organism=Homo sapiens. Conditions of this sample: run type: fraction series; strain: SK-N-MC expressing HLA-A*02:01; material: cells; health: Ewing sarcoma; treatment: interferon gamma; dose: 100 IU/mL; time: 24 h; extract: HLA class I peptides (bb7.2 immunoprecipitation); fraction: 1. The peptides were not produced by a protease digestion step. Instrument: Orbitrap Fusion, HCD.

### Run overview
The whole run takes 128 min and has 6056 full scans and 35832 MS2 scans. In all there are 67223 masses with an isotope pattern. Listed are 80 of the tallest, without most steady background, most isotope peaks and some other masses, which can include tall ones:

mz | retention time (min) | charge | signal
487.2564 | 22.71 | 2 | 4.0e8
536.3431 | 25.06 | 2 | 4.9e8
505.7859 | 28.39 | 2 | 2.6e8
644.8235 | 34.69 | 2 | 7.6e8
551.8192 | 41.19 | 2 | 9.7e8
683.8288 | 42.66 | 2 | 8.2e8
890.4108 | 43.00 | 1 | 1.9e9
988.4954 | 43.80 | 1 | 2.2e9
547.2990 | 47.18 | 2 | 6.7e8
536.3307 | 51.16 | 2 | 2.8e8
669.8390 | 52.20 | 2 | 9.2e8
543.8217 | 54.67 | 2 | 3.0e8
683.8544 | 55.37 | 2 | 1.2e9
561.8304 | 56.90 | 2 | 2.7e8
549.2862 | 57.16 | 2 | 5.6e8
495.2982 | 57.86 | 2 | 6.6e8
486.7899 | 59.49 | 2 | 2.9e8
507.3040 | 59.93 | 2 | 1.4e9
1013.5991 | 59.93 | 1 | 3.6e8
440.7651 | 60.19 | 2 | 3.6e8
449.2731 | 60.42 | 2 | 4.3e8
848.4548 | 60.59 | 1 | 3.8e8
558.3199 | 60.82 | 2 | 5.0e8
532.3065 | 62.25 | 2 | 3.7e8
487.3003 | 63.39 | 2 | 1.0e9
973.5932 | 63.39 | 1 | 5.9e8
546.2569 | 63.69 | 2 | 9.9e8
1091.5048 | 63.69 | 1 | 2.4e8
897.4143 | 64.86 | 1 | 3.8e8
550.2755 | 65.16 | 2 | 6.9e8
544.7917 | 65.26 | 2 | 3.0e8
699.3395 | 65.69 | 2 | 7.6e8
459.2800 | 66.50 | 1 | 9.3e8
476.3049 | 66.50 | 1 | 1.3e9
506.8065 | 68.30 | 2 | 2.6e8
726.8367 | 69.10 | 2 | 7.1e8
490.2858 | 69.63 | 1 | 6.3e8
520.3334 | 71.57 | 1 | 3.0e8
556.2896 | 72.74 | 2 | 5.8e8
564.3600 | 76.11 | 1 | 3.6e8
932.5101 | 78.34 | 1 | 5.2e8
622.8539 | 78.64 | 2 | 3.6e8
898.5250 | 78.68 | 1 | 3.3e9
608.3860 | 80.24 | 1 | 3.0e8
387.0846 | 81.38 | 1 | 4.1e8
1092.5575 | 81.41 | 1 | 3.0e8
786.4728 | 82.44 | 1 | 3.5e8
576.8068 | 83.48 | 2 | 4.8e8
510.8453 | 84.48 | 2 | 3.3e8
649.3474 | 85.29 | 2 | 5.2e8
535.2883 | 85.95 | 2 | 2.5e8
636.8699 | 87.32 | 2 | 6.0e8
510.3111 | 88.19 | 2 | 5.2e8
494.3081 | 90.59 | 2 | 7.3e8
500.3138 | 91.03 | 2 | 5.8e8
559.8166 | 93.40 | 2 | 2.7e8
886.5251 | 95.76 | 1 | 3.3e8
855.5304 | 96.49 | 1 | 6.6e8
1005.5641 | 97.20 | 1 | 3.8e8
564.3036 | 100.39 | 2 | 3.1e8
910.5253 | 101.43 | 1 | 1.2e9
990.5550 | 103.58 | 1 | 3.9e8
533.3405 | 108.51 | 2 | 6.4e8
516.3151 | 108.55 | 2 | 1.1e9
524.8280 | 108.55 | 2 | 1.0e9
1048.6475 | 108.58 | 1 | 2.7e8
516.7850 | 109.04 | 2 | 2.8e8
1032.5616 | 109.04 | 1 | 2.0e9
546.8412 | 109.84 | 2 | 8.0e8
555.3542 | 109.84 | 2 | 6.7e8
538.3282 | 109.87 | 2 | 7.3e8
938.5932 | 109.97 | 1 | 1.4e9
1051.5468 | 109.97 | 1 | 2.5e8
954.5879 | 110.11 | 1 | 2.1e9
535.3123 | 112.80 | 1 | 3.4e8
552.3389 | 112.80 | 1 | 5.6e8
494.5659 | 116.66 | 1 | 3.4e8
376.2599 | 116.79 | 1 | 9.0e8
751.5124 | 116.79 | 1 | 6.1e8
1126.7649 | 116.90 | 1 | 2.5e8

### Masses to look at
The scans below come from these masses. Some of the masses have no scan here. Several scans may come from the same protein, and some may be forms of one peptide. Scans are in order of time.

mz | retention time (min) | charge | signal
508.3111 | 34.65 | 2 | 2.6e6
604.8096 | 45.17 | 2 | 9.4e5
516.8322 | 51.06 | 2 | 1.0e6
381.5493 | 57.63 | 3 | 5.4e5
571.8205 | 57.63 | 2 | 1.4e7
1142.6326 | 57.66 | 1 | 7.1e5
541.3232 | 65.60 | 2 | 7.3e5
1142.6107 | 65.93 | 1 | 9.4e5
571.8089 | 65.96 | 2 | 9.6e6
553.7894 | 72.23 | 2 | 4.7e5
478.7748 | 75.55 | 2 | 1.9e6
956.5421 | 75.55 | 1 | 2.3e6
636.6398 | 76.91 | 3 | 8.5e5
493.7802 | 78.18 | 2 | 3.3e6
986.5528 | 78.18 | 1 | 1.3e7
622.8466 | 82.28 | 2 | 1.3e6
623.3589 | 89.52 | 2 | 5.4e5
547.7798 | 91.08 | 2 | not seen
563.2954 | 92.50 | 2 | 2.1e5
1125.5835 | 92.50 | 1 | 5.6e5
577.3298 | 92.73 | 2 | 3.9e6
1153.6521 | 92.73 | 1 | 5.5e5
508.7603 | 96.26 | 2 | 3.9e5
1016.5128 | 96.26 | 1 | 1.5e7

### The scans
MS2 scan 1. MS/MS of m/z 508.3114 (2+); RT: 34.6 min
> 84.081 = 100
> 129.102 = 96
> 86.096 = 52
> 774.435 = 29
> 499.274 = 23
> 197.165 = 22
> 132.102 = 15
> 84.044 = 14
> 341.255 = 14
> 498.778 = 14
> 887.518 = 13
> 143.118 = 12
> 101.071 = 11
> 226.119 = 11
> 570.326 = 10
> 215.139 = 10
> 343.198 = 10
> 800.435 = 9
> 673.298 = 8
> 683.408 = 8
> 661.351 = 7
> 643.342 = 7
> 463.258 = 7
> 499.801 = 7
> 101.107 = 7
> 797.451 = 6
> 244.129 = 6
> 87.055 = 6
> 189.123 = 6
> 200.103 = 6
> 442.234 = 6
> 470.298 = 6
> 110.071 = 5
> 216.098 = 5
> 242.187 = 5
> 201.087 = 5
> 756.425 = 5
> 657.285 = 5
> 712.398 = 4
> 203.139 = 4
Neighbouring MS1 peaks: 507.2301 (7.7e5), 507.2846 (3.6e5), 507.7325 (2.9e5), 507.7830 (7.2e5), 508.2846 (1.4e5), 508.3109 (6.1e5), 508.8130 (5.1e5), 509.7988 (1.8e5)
Sequence: KILDKSQAL (confidence 55%); else KLLDAKNTI (confidence 45%)
More than one sequence is compatible with the scan.
Peak annotations, assuming the first: immonium Q-NH3 at 84.044, immonium K-NH3 at 84.081, immonium L/I at 86.096, immonium Q at 101.071, a1 at 101.107, y1 at 132.102, y2 at 203.139, b2 at 242.187, b4 at 470.298, precursor-NH3(2+) at 499.801, y6-H2O at 643.342, y6 at 661.351, y7-H2O at 756.425, y7 at 774.435, y8 at 887.518

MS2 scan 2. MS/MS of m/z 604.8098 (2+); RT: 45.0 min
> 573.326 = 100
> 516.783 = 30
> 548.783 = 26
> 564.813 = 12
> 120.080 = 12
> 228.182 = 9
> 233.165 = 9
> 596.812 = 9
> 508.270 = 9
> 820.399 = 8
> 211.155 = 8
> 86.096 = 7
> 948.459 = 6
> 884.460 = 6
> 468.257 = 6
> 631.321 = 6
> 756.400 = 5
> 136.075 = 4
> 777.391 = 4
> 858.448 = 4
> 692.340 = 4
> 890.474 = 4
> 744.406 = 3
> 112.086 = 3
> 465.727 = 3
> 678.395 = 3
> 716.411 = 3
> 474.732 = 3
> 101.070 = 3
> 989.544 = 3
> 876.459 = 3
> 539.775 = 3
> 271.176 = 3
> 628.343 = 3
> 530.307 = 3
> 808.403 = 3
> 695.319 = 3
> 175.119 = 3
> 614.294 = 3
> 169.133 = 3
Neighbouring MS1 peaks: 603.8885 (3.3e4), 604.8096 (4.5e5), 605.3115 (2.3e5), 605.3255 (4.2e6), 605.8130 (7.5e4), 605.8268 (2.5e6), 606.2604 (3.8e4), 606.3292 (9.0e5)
Sequence: FLQQEM[+15.9949]QRL (confidence 85%); else FIQNGAIM[+15.9949]NKG (confidence 10%)
More than one sequence is compatible with the scan.
Peak annotations, assuming the first: immonium L/I at 86.096, immonium Q at 101.070, immonium R-NH3 at 112.086, immonium F at 120.080, a2 at 233.165, y2-NH3 at 271.176, y7-H2O(2+) at 465.727, y7(2+) at 474.732, y5-CH4SO at 628.343, y5 at 692.340, y6-CH4SO at 756.400, y6 at 820.399, y7-CH4SO at 884.460, y7 at 948.459

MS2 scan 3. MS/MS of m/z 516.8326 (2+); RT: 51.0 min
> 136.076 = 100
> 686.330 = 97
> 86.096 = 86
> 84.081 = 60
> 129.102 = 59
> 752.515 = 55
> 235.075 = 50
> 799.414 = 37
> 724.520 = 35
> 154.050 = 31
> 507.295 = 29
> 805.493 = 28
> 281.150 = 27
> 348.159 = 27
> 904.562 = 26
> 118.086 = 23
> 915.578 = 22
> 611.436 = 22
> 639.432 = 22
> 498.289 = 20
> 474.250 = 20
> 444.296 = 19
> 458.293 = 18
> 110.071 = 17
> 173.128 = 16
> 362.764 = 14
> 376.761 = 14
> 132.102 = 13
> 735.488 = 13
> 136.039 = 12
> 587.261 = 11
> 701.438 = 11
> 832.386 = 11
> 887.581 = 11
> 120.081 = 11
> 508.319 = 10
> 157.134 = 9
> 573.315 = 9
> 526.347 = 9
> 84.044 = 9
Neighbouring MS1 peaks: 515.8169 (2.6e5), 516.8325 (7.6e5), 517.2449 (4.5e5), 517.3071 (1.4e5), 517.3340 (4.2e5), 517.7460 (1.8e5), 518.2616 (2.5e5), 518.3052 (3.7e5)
Sequence: KVARAILYV (confidence 99%)
Peak annotations: immonium K-NH3 at 84.081, immonium L/I at 86.096, y1 at 118.086, immonium Y at 136.076, y2 at 281.150, b7(2+) at 376.761, b8(2+) at 458.293, precursor-NH3(2+) at 508.319, b5 at 526.347, a6 at 611.436, b6 at 639.432, a7 at 724.520, b7-NH3 at 735.488, b7 at 752.515, y7 at 805.493, a8 at 887.581, y8 at 904.562, b8 at 915.578
Looks chimeric with: SM[+15.9949]LPDCPRV/2 at m/z 517.25, with b2 at 235.075, b3 at 348.159, y4 at 474.250, y6 at 686.330, y7 at 799.414

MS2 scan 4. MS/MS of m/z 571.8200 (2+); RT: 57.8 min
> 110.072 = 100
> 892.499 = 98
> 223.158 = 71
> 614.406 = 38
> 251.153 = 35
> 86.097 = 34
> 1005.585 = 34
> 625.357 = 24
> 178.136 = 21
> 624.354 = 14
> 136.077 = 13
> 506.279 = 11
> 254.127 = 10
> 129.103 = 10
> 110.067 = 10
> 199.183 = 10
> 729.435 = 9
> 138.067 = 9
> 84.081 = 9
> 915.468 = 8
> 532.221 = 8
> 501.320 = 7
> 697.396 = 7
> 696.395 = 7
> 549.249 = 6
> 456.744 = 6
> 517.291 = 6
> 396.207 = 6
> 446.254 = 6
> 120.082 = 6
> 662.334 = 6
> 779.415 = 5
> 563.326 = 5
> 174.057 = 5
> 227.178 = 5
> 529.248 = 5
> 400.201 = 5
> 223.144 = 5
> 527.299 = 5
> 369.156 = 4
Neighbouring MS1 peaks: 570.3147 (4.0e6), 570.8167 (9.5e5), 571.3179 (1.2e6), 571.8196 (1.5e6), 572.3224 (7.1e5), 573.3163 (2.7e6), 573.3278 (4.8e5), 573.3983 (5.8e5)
Sequence: HIYDNRIVL (confidence 99%)
Peak annotations: immonium L/I at 86.097, immonium H at 110.072, immonium Y at 136.077, a2 at 223.158, b2 at 251.153, b3-H2O at 396.207, b6(2+) at 400.201, b7(2+) at 456.744, b8(2+) at 506.279, b4 at 529.248, internal-YDNR at 549.249, y5 at 614.406, y6 at 729.435, y7 at 892.499, y8 at 1005.585

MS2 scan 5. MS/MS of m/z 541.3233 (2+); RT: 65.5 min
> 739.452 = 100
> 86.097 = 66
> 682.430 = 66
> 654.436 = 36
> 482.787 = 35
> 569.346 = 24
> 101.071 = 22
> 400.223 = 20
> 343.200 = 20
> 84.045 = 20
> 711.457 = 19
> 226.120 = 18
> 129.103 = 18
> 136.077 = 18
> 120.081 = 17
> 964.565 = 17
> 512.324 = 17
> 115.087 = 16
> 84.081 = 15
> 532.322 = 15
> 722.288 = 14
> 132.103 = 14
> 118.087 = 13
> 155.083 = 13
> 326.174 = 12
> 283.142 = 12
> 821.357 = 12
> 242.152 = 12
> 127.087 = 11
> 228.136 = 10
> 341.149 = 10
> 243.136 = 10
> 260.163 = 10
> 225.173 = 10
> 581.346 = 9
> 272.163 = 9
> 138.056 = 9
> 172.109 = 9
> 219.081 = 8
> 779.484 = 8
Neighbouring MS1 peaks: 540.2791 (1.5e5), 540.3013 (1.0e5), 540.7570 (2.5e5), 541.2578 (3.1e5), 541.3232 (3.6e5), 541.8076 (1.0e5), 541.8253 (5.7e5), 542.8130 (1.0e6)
Sequence: RILEGLGPQV (confidence 99%)
Peak annotations: immonium E-H2O at 84.045, immonium L/I at 86.097, immonium Q at 101.071, y1 at 118.087, internal-GP-CO at 127.087, internal-GP at 155.083, internal-PQ at 226.120, y2-H2O at 228.136, internal-LE at 243.136, internal-GPQ at 283.142, y3-NH3 at 326.174, y3 at 343.200, y4 at 400.223, b9(2+) at 482.787, b4 at 512.324, precursor-H2O(2+) at 532.322, b5 at 569.346, a6 at 654.436, b6 at 682.430, a7 at 711.457, b7 at 739.452, b9 at 964.565

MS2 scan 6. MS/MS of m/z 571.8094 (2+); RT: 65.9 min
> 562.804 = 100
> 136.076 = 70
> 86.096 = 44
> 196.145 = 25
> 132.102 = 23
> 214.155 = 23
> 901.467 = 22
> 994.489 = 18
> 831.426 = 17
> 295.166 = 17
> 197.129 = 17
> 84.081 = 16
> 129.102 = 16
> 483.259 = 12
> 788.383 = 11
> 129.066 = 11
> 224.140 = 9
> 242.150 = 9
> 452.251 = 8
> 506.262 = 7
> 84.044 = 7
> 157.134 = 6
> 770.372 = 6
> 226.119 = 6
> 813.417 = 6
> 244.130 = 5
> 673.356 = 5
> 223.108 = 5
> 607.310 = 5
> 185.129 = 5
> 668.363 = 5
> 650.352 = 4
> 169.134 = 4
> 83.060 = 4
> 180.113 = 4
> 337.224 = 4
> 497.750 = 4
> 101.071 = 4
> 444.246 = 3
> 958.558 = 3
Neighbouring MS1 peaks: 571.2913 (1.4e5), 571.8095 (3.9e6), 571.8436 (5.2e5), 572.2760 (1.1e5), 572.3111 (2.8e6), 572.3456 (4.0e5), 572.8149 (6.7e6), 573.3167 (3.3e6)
Sequence: QILDKSYYL (confidence 99%)
Peak annotations: immonium Q-NH3 at 84.044, immonium K-NH3 at 84.081, immonium L/I at 86.096, a1 at 101.071, y1 at 132.102, immonium Y at 136.076, a2 at 214.155, b2-H2O at 224.140, b2 at 242.150, internal-DK at 244.130, y2 at 295.166, b3-H2O at 337.224, internal-LDKS at 444.246, b4-H2O at 452.251, b8-NH3(2+) at 497.750, b8(2+) at 506.262, precursor-H2O(2+) at 562.804, b6-NH3 at 668.363, y5 at 673.356, y6-H2O at 770.372, y6 at 788.383, b7-NH3 at 831.426, y7 at 901.467, b8-NH3 at 994.489

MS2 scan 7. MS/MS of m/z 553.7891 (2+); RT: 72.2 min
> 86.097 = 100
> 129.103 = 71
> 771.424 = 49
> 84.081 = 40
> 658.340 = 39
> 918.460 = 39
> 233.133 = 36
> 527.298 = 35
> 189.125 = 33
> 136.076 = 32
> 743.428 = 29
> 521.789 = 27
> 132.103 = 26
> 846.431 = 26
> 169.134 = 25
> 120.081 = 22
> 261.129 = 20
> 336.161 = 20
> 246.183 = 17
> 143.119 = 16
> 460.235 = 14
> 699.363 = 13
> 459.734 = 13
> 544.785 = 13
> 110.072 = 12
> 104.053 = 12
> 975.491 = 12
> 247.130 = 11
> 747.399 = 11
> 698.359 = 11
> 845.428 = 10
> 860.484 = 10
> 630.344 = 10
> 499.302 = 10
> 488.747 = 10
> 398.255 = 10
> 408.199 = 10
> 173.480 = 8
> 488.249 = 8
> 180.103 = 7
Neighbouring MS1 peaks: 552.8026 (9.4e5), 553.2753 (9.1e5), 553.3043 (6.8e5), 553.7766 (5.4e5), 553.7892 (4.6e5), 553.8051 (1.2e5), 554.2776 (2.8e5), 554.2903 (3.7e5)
Sequence: RLQEMLM[+15.9949]GL (confidence 99%)
Peak annotations: immonium L/I at 86.097, immonium M at 104.053, y1 at 132.103, y2 at 189.125, internal-LM[+15.9949]-CO at 233.133, internal-LM[+15.9949] at 261.129, y3 at 336.161, b3 at 398.255, b7(2+) at 459.734, b7(2+) 13C at 460.235, b8(2+) at 488.249, b8(2+) 13C at 488.747, a4 at 499.302, b4 at 527.298, precursor-H2O(2+) at 544.785, a5 at 630.344, b5 at 658.340, a6 at 743.428, b6 at 771.424, b7 at 918.460, b8 at 975.491

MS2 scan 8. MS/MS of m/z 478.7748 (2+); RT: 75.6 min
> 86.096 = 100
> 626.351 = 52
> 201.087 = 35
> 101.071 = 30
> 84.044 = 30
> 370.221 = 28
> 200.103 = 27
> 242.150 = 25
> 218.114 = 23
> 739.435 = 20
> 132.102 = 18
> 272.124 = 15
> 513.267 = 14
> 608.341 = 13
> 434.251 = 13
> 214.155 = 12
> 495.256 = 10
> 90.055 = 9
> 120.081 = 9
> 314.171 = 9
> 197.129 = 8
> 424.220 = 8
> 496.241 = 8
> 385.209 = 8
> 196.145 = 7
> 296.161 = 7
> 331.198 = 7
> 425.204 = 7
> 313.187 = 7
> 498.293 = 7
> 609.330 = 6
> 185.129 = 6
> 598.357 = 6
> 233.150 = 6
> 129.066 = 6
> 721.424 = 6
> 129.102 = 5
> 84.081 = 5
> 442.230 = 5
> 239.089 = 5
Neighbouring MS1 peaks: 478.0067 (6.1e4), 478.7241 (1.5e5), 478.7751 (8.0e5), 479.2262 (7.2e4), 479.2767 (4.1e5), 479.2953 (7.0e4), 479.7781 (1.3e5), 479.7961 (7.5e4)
Sequence: QIAEALLQA (confidence 99%)
Peak annotations: immonium E-H2O at 84.044, immonium L/I at 86.096, y1 at 90.055, a1 at 101.071, internal-IA at 185.129, y2-H2O at 200.103, y2-NH3 at 201.087, a2 at 214.155, y2 at 218.114, b2 at 242.150, internal-AEA at 272.124, b3-NH3 at 296.161, b3 at 313.187, y3-NH3 at 314.171, y3 at 331.198, internal-IAEA at 385.209, b4-H2O at 424.220, b4-NH3 at 425.204, b4 at 442.230, b5-H2O at 495.256, b5-NH3 at 496.241, y5-NH3 at 498.293, b5 at 513.267, a6 at 598.357, b6-H2O at 608.341, b6-NH3 at 609.330, b6 at 626.351, b7-H2O at 721.424, b7 at 739.435

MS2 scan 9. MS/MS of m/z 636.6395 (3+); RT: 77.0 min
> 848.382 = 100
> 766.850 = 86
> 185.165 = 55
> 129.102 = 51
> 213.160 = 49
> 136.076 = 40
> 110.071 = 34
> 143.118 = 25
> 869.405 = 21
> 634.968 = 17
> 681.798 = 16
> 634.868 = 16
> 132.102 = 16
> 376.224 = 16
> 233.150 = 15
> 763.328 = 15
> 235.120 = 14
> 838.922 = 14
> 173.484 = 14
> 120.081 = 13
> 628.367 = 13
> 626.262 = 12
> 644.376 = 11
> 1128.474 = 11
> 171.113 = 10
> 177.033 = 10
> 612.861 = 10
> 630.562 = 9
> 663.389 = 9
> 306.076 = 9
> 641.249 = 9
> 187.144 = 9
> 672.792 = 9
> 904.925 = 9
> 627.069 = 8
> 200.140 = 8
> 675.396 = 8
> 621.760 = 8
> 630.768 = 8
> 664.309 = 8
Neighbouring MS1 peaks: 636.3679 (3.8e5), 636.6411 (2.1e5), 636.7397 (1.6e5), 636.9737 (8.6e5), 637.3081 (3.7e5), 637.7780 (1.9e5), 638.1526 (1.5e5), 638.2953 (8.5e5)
Sequence: no confident match

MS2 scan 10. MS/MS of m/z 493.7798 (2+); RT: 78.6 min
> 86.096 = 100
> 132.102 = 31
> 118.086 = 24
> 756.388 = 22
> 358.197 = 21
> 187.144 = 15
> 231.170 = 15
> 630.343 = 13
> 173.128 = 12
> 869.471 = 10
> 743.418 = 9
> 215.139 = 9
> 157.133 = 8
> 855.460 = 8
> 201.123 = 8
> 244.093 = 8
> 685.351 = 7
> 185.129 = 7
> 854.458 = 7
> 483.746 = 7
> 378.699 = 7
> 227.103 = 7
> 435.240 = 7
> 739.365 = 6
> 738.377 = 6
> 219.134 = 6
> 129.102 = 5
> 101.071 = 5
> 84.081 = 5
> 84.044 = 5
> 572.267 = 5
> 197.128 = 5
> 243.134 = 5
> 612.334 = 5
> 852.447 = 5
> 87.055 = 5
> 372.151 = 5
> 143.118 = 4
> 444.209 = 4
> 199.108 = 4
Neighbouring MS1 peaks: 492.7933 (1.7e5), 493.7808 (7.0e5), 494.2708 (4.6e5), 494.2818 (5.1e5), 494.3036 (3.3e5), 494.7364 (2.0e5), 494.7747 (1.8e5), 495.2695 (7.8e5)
Sequence: SLNEQIALV (confidence 99%)
Peak annotations: immonium E-H2O at 84.044, immonium L/I at 86.096, immonium N at 87.055, immonium Q at 101.071, y1 at 118.086, internal-IA-CO at 157.133, a2 at 173.128, internal-IA at 185.129, b2 at 201.123, y2 at 231.170, internal-NE at 244.093, internal-NEQ at 372.151, b4 at 444.209, b5 at 572.267, b6 at 685.351, b7-H2O at 738.377, b7-NH3 at 739.365, b7 at 756.388, b8-NH3 at 852.447, b8 at 869.471

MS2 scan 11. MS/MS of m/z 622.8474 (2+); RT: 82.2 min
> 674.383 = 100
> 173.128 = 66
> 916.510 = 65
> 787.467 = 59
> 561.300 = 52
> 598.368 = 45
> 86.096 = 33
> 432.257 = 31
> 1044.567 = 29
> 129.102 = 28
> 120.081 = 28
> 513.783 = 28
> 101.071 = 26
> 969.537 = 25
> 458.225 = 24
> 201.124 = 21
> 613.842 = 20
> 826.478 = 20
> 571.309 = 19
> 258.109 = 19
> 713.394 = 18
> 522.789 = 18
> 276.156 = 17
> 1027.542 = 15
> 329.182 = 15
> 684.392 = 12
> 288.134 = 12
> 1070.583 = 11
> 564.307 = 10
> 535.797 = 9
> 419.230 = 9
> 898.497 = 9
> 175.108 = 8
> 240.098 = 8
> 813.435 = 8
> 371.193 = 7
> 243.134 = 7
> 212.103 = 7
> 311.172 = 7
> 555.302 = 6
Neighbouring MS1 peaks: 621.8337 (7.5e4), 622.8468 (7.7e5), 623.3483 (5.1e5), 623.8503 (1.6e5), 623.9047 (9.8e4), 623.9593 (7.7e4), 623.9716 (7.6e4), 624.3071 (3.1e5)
Sequence: SLQEILERTGV (confidence 99%)
Peak annotations: immonium L/I at 86.096, immonium Q at 101.071, a2 at 173.128, y2 at 175.108, b2 at 201.124, internal-QE-H2O at 240.098, internal-EI at 243.134, internal-QE at 258.109, y3 at 276.156, b3-H2O at 311.172, b3 at 329.182, internal-LQE at 371.193, y4 at 432.257, b4 at 458.225, y9-H2O(2+) at 513.783, y9(2+) at 522.789, b9(2+) at 535.797, b10-H2O(2+) at 555.302, y5 at 561.300, b10(2+) at 564.307, b5 at 571.309, precursor-H2O(2+) at 613.842, y6 at 674.383, b6 at 684.392, y7 at 787.467, b7 at 813.435, y8-H2O at 898.497, y8 at 916.510, b8 at 969.537, y9-NH3 at 1027.542, y9 at 1044.567, b9 at 1070.583

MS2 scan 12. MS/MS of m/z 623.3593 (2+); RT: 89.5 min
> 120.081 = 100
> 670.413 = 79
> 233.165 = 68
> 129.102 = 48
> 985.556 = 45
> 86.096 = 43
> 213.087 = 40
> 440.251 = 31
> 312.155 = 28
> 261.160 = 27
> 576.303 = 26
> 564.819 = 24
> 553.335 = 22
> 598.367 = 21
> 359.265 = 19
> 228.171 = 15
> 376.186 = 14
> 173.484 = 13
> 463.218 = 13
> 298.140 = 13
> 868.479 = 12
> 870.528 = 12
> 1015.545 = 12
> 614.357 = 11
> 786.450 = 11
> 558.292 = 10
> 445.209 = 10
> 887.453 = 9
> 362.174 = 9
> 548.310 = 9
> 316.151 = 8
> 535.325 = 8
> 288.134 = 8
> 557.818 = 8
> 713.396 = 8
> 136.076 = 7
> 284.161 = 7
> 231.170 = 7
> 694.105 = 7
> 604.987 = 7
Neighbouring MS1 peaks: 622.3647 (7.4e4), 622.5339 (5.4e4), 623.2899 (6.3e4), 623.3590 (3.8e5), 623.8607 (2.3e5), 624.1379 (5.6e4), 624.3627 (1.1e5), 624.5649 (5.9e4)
Sequence: FLDSLPDVKIV (confidence 99%)
Peak annotations: immonium L/I at 86.096, immonium F at 120.081, internal-PD at 213.087, internal-VK at 228.171, y2 at 231.170, a2 at 233.165, b2 at 261.160, internal-LDS-H2O at 298.140, internal-PDV at 312.155, internal-LDS at 316.151, y3 at 359.265, b3 at 376.186, internal-PDVK at 440.251, b4-H2O at 445.209, b4 at 463.218, a5 at 548.310, internal-PDVKI at 553.335, b5-H2O at 558.292, b10(2+) at 564.819, b5 at 576.303, precursor-H2O(2+) at 614.357, y6 at 670.413, y8 at 870.528, b8 at 887.453, y9 at 985.556, b9 at 1015.545

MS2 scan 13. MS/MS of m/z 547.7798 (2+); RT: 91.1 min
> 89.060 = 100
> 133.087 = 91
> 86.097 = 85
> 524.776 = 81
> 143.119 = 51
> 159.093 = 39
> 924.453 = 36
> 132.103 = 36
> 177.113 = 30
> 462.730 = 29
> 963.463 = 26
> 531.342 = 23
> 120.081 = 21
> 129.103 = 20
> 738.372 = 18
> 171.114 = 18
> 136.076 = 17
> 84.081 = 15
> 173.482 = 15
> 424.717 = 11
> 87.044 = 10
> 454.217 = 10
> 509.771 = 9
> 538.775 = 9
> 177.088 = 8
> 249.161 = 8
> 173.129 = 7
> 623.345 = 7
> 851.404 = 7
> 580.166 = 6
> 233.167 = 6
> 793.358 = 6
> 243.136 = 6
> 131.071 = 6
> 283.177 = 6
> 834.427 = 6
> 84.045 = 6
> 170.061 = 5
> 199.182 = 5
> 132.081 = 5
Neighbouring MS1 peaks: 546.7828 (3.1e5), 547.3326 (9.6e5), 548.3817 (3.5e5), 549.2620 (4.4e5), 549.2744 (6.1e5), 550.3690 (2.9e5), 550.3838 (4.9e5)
Sequence: GLWDKFSEL (confidence 99%)
Peak annotations: immonium E-H2O at 84.045, immonium K-NH3 at 84.081, immonium L/I at 86.097, immonium F at 120.081, y1 at 132.103, a2 at 143.119, immonium W at 159.093, b2 at 171.114, y2-H2O at 243.136, y7(2+) at 462.730, precursor-H2O(2+) at 538.775, y5 at 623.345, y6 at 738.372, b7 at 834.427, y7 at 924.453, b8 at 963.463

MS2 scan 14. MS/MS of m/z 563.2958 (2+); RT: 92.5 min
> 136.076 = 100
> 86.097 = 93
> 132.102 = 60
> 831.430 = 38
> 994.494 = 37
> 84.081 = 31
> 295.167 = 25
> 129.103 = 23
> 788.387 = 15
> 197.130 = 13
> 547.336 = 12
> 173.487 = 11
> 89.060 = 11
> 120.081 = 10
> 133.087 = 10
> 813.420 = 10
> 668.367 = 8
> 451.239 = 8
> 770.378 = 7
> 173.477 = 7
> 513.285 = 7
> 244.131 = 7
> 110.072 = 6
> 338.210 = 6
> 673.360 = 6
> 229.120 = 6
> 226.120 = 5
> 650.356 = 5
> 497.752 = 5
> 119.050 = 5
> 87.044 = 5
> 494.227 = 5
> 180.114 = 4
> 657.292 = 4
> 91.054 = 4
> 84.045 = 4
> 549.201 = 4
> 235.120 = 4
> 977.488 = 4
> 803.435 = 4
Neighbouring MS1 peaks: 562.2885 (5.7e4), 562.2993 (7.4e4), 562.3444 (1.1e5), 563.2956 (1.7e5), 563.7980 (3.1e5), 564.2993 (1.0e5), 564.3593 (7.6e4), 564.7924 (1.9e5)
Against scan 6, the neutral mass is about 17.03 Da lighter. Shared peaks include that scan's y1, y2, y5 and y6. Shifted by that mass, divided by the ion's charge: scan 6's b8(2+) to 497.752.
Sequence: [-17.0265]-QILDKSYYL (confidence 99%)
Peak annotations: a1 at 84.045, immonium K-NH3 at 84.081, immonium L/I at 86.097, y1 at 132.102, immonium Y at 136.076, a2 at 197.130, internal-LD at 229.120, internal-DK at 244.131, y2 at 295.167, b3 at 338.210, y7(2+) at 451.239, internal-DKSY at 494.227, b8(2+) at 497.752, b6-H2O at 650.356, b6 at 668.367, y5 at 673.360, y6-H2O at 770.378, y6 at 788.387, a7 at 803.435, b7-H2O at 813.420, b7 at 831.430, b8 at 994.494

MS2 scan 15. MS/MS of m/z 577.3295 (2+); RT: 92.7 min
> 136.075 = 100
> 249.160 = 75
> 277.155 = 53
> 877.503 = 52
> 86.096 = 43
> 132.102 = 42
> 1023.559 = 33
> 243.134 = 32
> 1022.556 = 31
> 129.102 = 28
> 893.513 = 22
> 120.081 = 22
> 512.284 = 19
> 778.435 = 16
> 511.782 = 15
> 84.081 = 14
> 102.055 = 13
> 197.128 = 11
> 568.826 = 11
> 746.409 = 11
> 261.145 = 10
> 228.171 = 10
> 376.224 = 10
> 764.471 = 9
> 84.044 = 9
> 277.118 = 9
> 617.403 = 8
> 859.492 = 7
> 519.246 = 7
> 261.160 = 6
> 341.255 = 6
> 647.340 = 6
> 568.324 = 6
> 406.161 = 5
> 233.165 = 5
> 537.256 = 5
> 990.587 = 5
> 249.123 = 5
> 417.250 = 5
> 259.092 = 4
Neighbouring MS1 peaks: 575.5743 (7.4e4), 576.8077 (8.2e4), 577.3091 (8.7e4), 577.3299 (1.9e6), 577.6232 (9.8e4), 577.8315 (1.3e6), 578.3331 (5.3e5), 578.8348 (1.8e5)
Sequence: YLVKIFEEL (confidence 99%)
Peak annotations: immonium E-H2O at 84.044, immonium K-NH3 at 84.081, immonium L/I at 86.096, immonium E at 102.055, immonium F at 120.081, y1 at 132.102, immonium Y at 136.075, internal-VK at 228.171, internal-IF-CO at 233.165, y2-H2O at 243.134, internal-FE-CO at 249.123, a2 at 249.160, internal-EE at 259.092, y2 at 261.145, internal-IF at 261.160, internal-FE at 277.118, b2 at 277.155, internal-LVK at 341.255, b3 at 376.224, internal-FEE at 406.161, b8(2+) at 511.782, b8(2+) 13C at 512.284, y4-H2O at 519.246, y4 at 537.256, precursor-H2O(2+) at 568.324, b5 at 617.403, b6 at 764.471, y6 at 778.435, y7-H2O at 859.492, y7 at 877.503, b7 at 893.513, y8 at 990.587, b8 at 1022.556, b8 13C at 1023.559

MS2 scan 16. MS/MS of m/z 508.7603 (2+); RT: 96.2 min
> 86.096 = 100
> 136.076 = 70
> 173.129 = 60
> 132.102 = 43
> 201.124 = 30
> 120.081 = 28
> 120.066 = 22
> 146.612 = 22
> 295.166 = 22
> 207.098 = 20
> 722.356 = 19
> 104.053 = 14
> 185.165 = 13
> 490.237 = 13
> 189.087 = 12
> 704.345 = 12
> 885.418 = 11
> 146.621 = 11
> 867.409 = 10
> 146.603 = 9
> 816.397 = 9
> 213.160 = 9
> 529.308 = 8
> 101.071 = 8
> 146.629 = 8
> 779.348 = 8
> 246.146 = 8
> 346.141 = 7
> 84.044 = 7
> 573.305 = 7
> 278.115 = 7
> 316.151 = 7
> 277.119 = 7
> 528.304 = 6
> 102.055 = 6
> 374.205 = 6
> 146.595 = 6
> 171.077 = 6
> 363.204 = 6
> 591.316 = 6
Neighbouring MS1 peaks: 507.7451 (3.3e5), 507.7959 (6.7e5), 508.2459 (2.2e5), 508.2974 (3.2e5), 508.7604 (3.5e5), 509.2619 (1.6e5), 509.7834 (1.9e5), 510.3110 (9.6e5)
Sequence: TVYGGLMYI (confidence 98%)
Peak annotations: immonium L/I at 86.096, immonium M at 104.053, y1 at 132.102, immonium Y at 136.076, a2 at 173.129, b2 at 201.124, internal-YGG at 278.115, y2 at 295.166, b6-H2O at 573.305, b6 at 591.316, b7-H2O at 704.345, b7 at 722.356, y7 at 816.397, b8-H2O at 867.409, b8 at 885.418

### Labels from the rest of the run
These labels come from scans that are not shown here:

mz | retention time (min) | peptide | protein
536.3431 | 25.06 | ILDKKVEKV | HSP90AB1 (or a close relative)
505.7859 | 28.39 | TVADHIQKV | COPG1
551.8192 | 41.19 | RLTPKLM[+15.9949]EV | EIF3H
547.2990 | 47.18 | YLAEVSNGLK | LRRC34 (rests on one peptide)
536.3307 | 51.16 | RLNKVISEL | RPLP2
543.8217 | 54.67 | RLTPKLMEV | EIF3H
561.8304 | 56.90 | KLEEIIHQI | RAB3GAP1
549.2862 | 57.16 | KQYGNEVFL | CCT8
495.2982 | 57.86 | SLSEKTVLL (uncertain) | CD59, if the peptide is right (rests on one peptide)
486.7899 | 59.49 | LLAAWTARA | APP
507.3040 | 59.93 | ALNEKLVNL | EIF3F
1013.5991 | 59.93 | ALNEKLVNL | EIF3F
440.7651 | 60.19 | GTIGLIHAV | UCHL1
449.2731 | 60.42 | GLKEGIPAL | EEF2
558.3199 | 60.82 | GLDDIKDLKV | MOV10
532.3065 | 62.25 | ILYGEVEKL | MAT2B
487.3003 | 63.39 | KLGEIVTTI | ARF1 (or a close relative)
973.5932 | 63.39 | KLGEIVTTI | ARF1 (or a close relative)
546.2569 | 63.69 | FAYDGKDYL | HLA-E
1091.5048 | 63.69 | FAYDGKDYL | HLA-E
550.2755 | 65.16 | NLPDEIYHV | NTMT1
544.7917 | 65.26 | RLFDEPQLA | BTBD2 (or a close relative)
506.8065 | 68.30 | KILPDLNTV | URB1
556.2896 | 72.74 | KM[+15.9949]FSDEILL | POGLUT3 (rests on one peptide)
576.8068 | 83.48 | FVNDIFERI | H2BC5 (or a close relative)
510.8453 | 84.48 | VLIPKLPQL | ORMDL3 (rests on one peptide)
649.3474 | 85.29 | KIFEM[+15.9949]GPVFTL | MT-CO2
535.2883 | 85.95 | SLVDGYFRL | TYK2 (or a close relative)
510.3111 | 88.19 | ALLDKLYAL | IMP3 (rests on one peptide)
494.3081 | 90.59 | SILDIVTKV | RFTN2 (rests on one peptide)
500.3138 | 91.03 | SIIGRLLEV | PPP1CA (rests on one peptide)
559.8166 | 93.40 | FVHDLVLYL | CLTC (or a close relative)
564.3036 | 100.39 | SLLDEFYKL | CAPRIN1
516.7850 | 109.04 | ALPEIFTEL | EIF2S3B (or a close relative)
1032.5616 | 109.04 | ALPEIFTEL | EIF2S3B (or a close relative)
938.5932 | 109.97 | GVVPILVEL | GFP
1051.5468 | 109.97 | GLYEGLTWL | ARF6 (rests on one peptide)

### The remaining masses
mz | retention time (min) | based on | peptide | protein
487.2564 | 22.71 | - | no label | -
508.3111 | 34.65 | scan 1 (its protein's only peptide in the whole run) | KILDKSQAL (uncertain) | ZNF639, if the peptide is right (rests on one peptide)
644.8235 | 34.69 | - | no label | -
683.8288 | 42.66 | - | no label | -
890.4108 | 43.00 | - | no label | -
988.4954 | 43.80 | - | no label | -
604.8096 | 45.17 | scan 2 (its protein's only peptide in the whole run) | FLQQEM[+15.9949]QRL | CAMSAP2 (rests on one peptide)
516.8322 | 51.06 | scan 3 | KVARAILYV | STRIP1
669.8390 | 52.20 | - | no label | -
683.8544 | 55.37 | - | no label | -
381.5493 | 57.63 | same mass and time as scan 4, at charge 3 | HIYDNRIVL | OGT
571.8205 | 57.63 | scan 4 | HIYDNRIVL | OGT
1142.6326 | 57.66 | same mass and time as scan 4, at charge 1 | HIYDNRIVL | OGT
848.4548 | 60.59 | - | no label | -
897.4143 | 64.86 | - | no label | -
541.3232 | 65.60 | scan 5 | RILEGLGPQV | NCOR2
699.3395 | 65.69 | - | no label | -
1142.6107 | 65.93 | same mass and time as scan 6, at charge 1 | QILDKSYYL | IFT74
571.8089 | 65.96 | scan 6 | QILDKSYYL | IFT74
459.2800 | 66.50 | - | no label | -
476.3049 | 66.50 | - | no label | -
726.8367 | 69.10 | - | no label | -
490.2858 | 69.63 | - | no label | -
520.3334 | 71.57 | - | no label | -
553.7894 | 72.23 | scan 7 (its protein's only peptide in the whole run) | RLQEMLM[+15.9949]GL | CEP250 (rests on one peptide)
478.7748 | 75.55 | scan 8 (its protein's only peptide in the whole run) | QIAEALLQA | ANKFY1 (rests on one peptide)
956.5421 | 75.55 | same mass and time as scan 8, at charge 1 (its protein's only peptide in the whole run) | QIAEALLQA | ANKFY1 (rests on one peptide)
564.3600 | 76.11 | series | likely an ethoxylated polymer, one of a series with steps of C2H4O | -
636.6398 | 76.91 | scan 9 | no label | -
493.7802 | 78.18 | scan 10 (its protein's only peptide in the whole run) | SLNEQIALV | ACBD5 (rests on one peptide)
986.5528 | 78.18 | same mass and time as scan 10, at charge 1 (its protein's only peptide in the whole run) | SLNEQIALV | ACBD5 (rests on one peptide)
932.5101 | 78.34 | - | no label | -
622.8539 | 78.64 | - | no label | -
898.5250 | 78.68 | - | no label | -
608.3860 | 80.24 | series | likely an ethoxylated polymer, one of a series with steps of C2H4O | -
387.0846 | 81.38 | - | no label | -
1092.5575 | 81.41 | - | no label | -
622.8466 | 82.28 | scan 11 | SLQEILERTGV | HDLBP
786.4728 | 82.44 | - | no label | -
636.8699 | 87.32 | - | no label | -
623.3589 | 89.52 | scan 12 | FLDSLPDVKIV | OGT
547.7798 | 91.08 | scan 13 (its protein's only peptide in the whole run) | GLWDKFSEL | RARB (or a close relative) (rests on one peptide)
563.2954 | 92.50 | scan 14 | [-17.0265]-QILDKSYYL | IFT74
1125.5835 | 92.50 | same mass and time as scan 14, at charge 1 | [-17.0265]-QILDKSYYL | IFT74
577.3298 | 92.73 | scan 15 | YLVKIFEEL | KEAP1
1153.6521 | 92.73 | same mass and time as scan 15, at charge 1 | YLVKIFEEL | KEAP1
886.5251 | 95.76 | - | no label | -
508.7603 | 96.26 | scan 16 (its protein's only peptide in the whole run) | TVYGGLMYI | KLHL9 (rests on one peptide)
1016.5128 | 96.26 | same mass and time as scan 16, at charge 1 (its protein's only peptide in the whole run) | TVYGGLMYI | KLHL9 (rests on one peptide)
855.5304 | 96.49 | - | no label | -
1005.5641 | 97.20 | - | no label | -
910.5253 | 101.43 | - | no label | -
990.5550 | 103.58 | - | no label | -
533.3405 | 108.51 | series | likely an ethoxylated polymer, one of a series with steps of C2H4O | -
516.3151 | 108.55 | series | likely an ethoxylated polymer, one of a series with steps of C2H4O | -
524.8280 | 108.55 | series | likely an ethoxylated polymer, one of a series with steps of C2H4O | -
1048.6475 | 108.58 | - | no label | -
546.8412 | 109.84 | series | likely an ethoxylated polymer, one of a series with steps of C2H4O | -
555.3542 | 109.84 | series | likely an ethoxylated polymer, one of a series with steps of C2H4O | -
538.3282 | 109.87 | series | likely an ethoxylated polymer, one of a series with steps of C2H4O | -
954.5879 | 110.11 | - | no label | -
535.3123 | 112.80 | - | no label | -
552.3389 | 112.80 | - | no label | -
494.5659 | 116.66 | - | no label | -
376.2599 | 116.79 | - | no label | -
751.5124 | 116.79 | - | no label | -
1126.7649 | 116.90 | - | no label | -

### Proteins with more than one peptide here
- Scans 4 and 12: 2 peptides of UDP-N-acetylglucosamine--peptide N-acetylglucosaminyltransferase 110 kDa subunit (OGT, O15294). These scans cover residues 728-736 and 744-754 of its 1046 residues.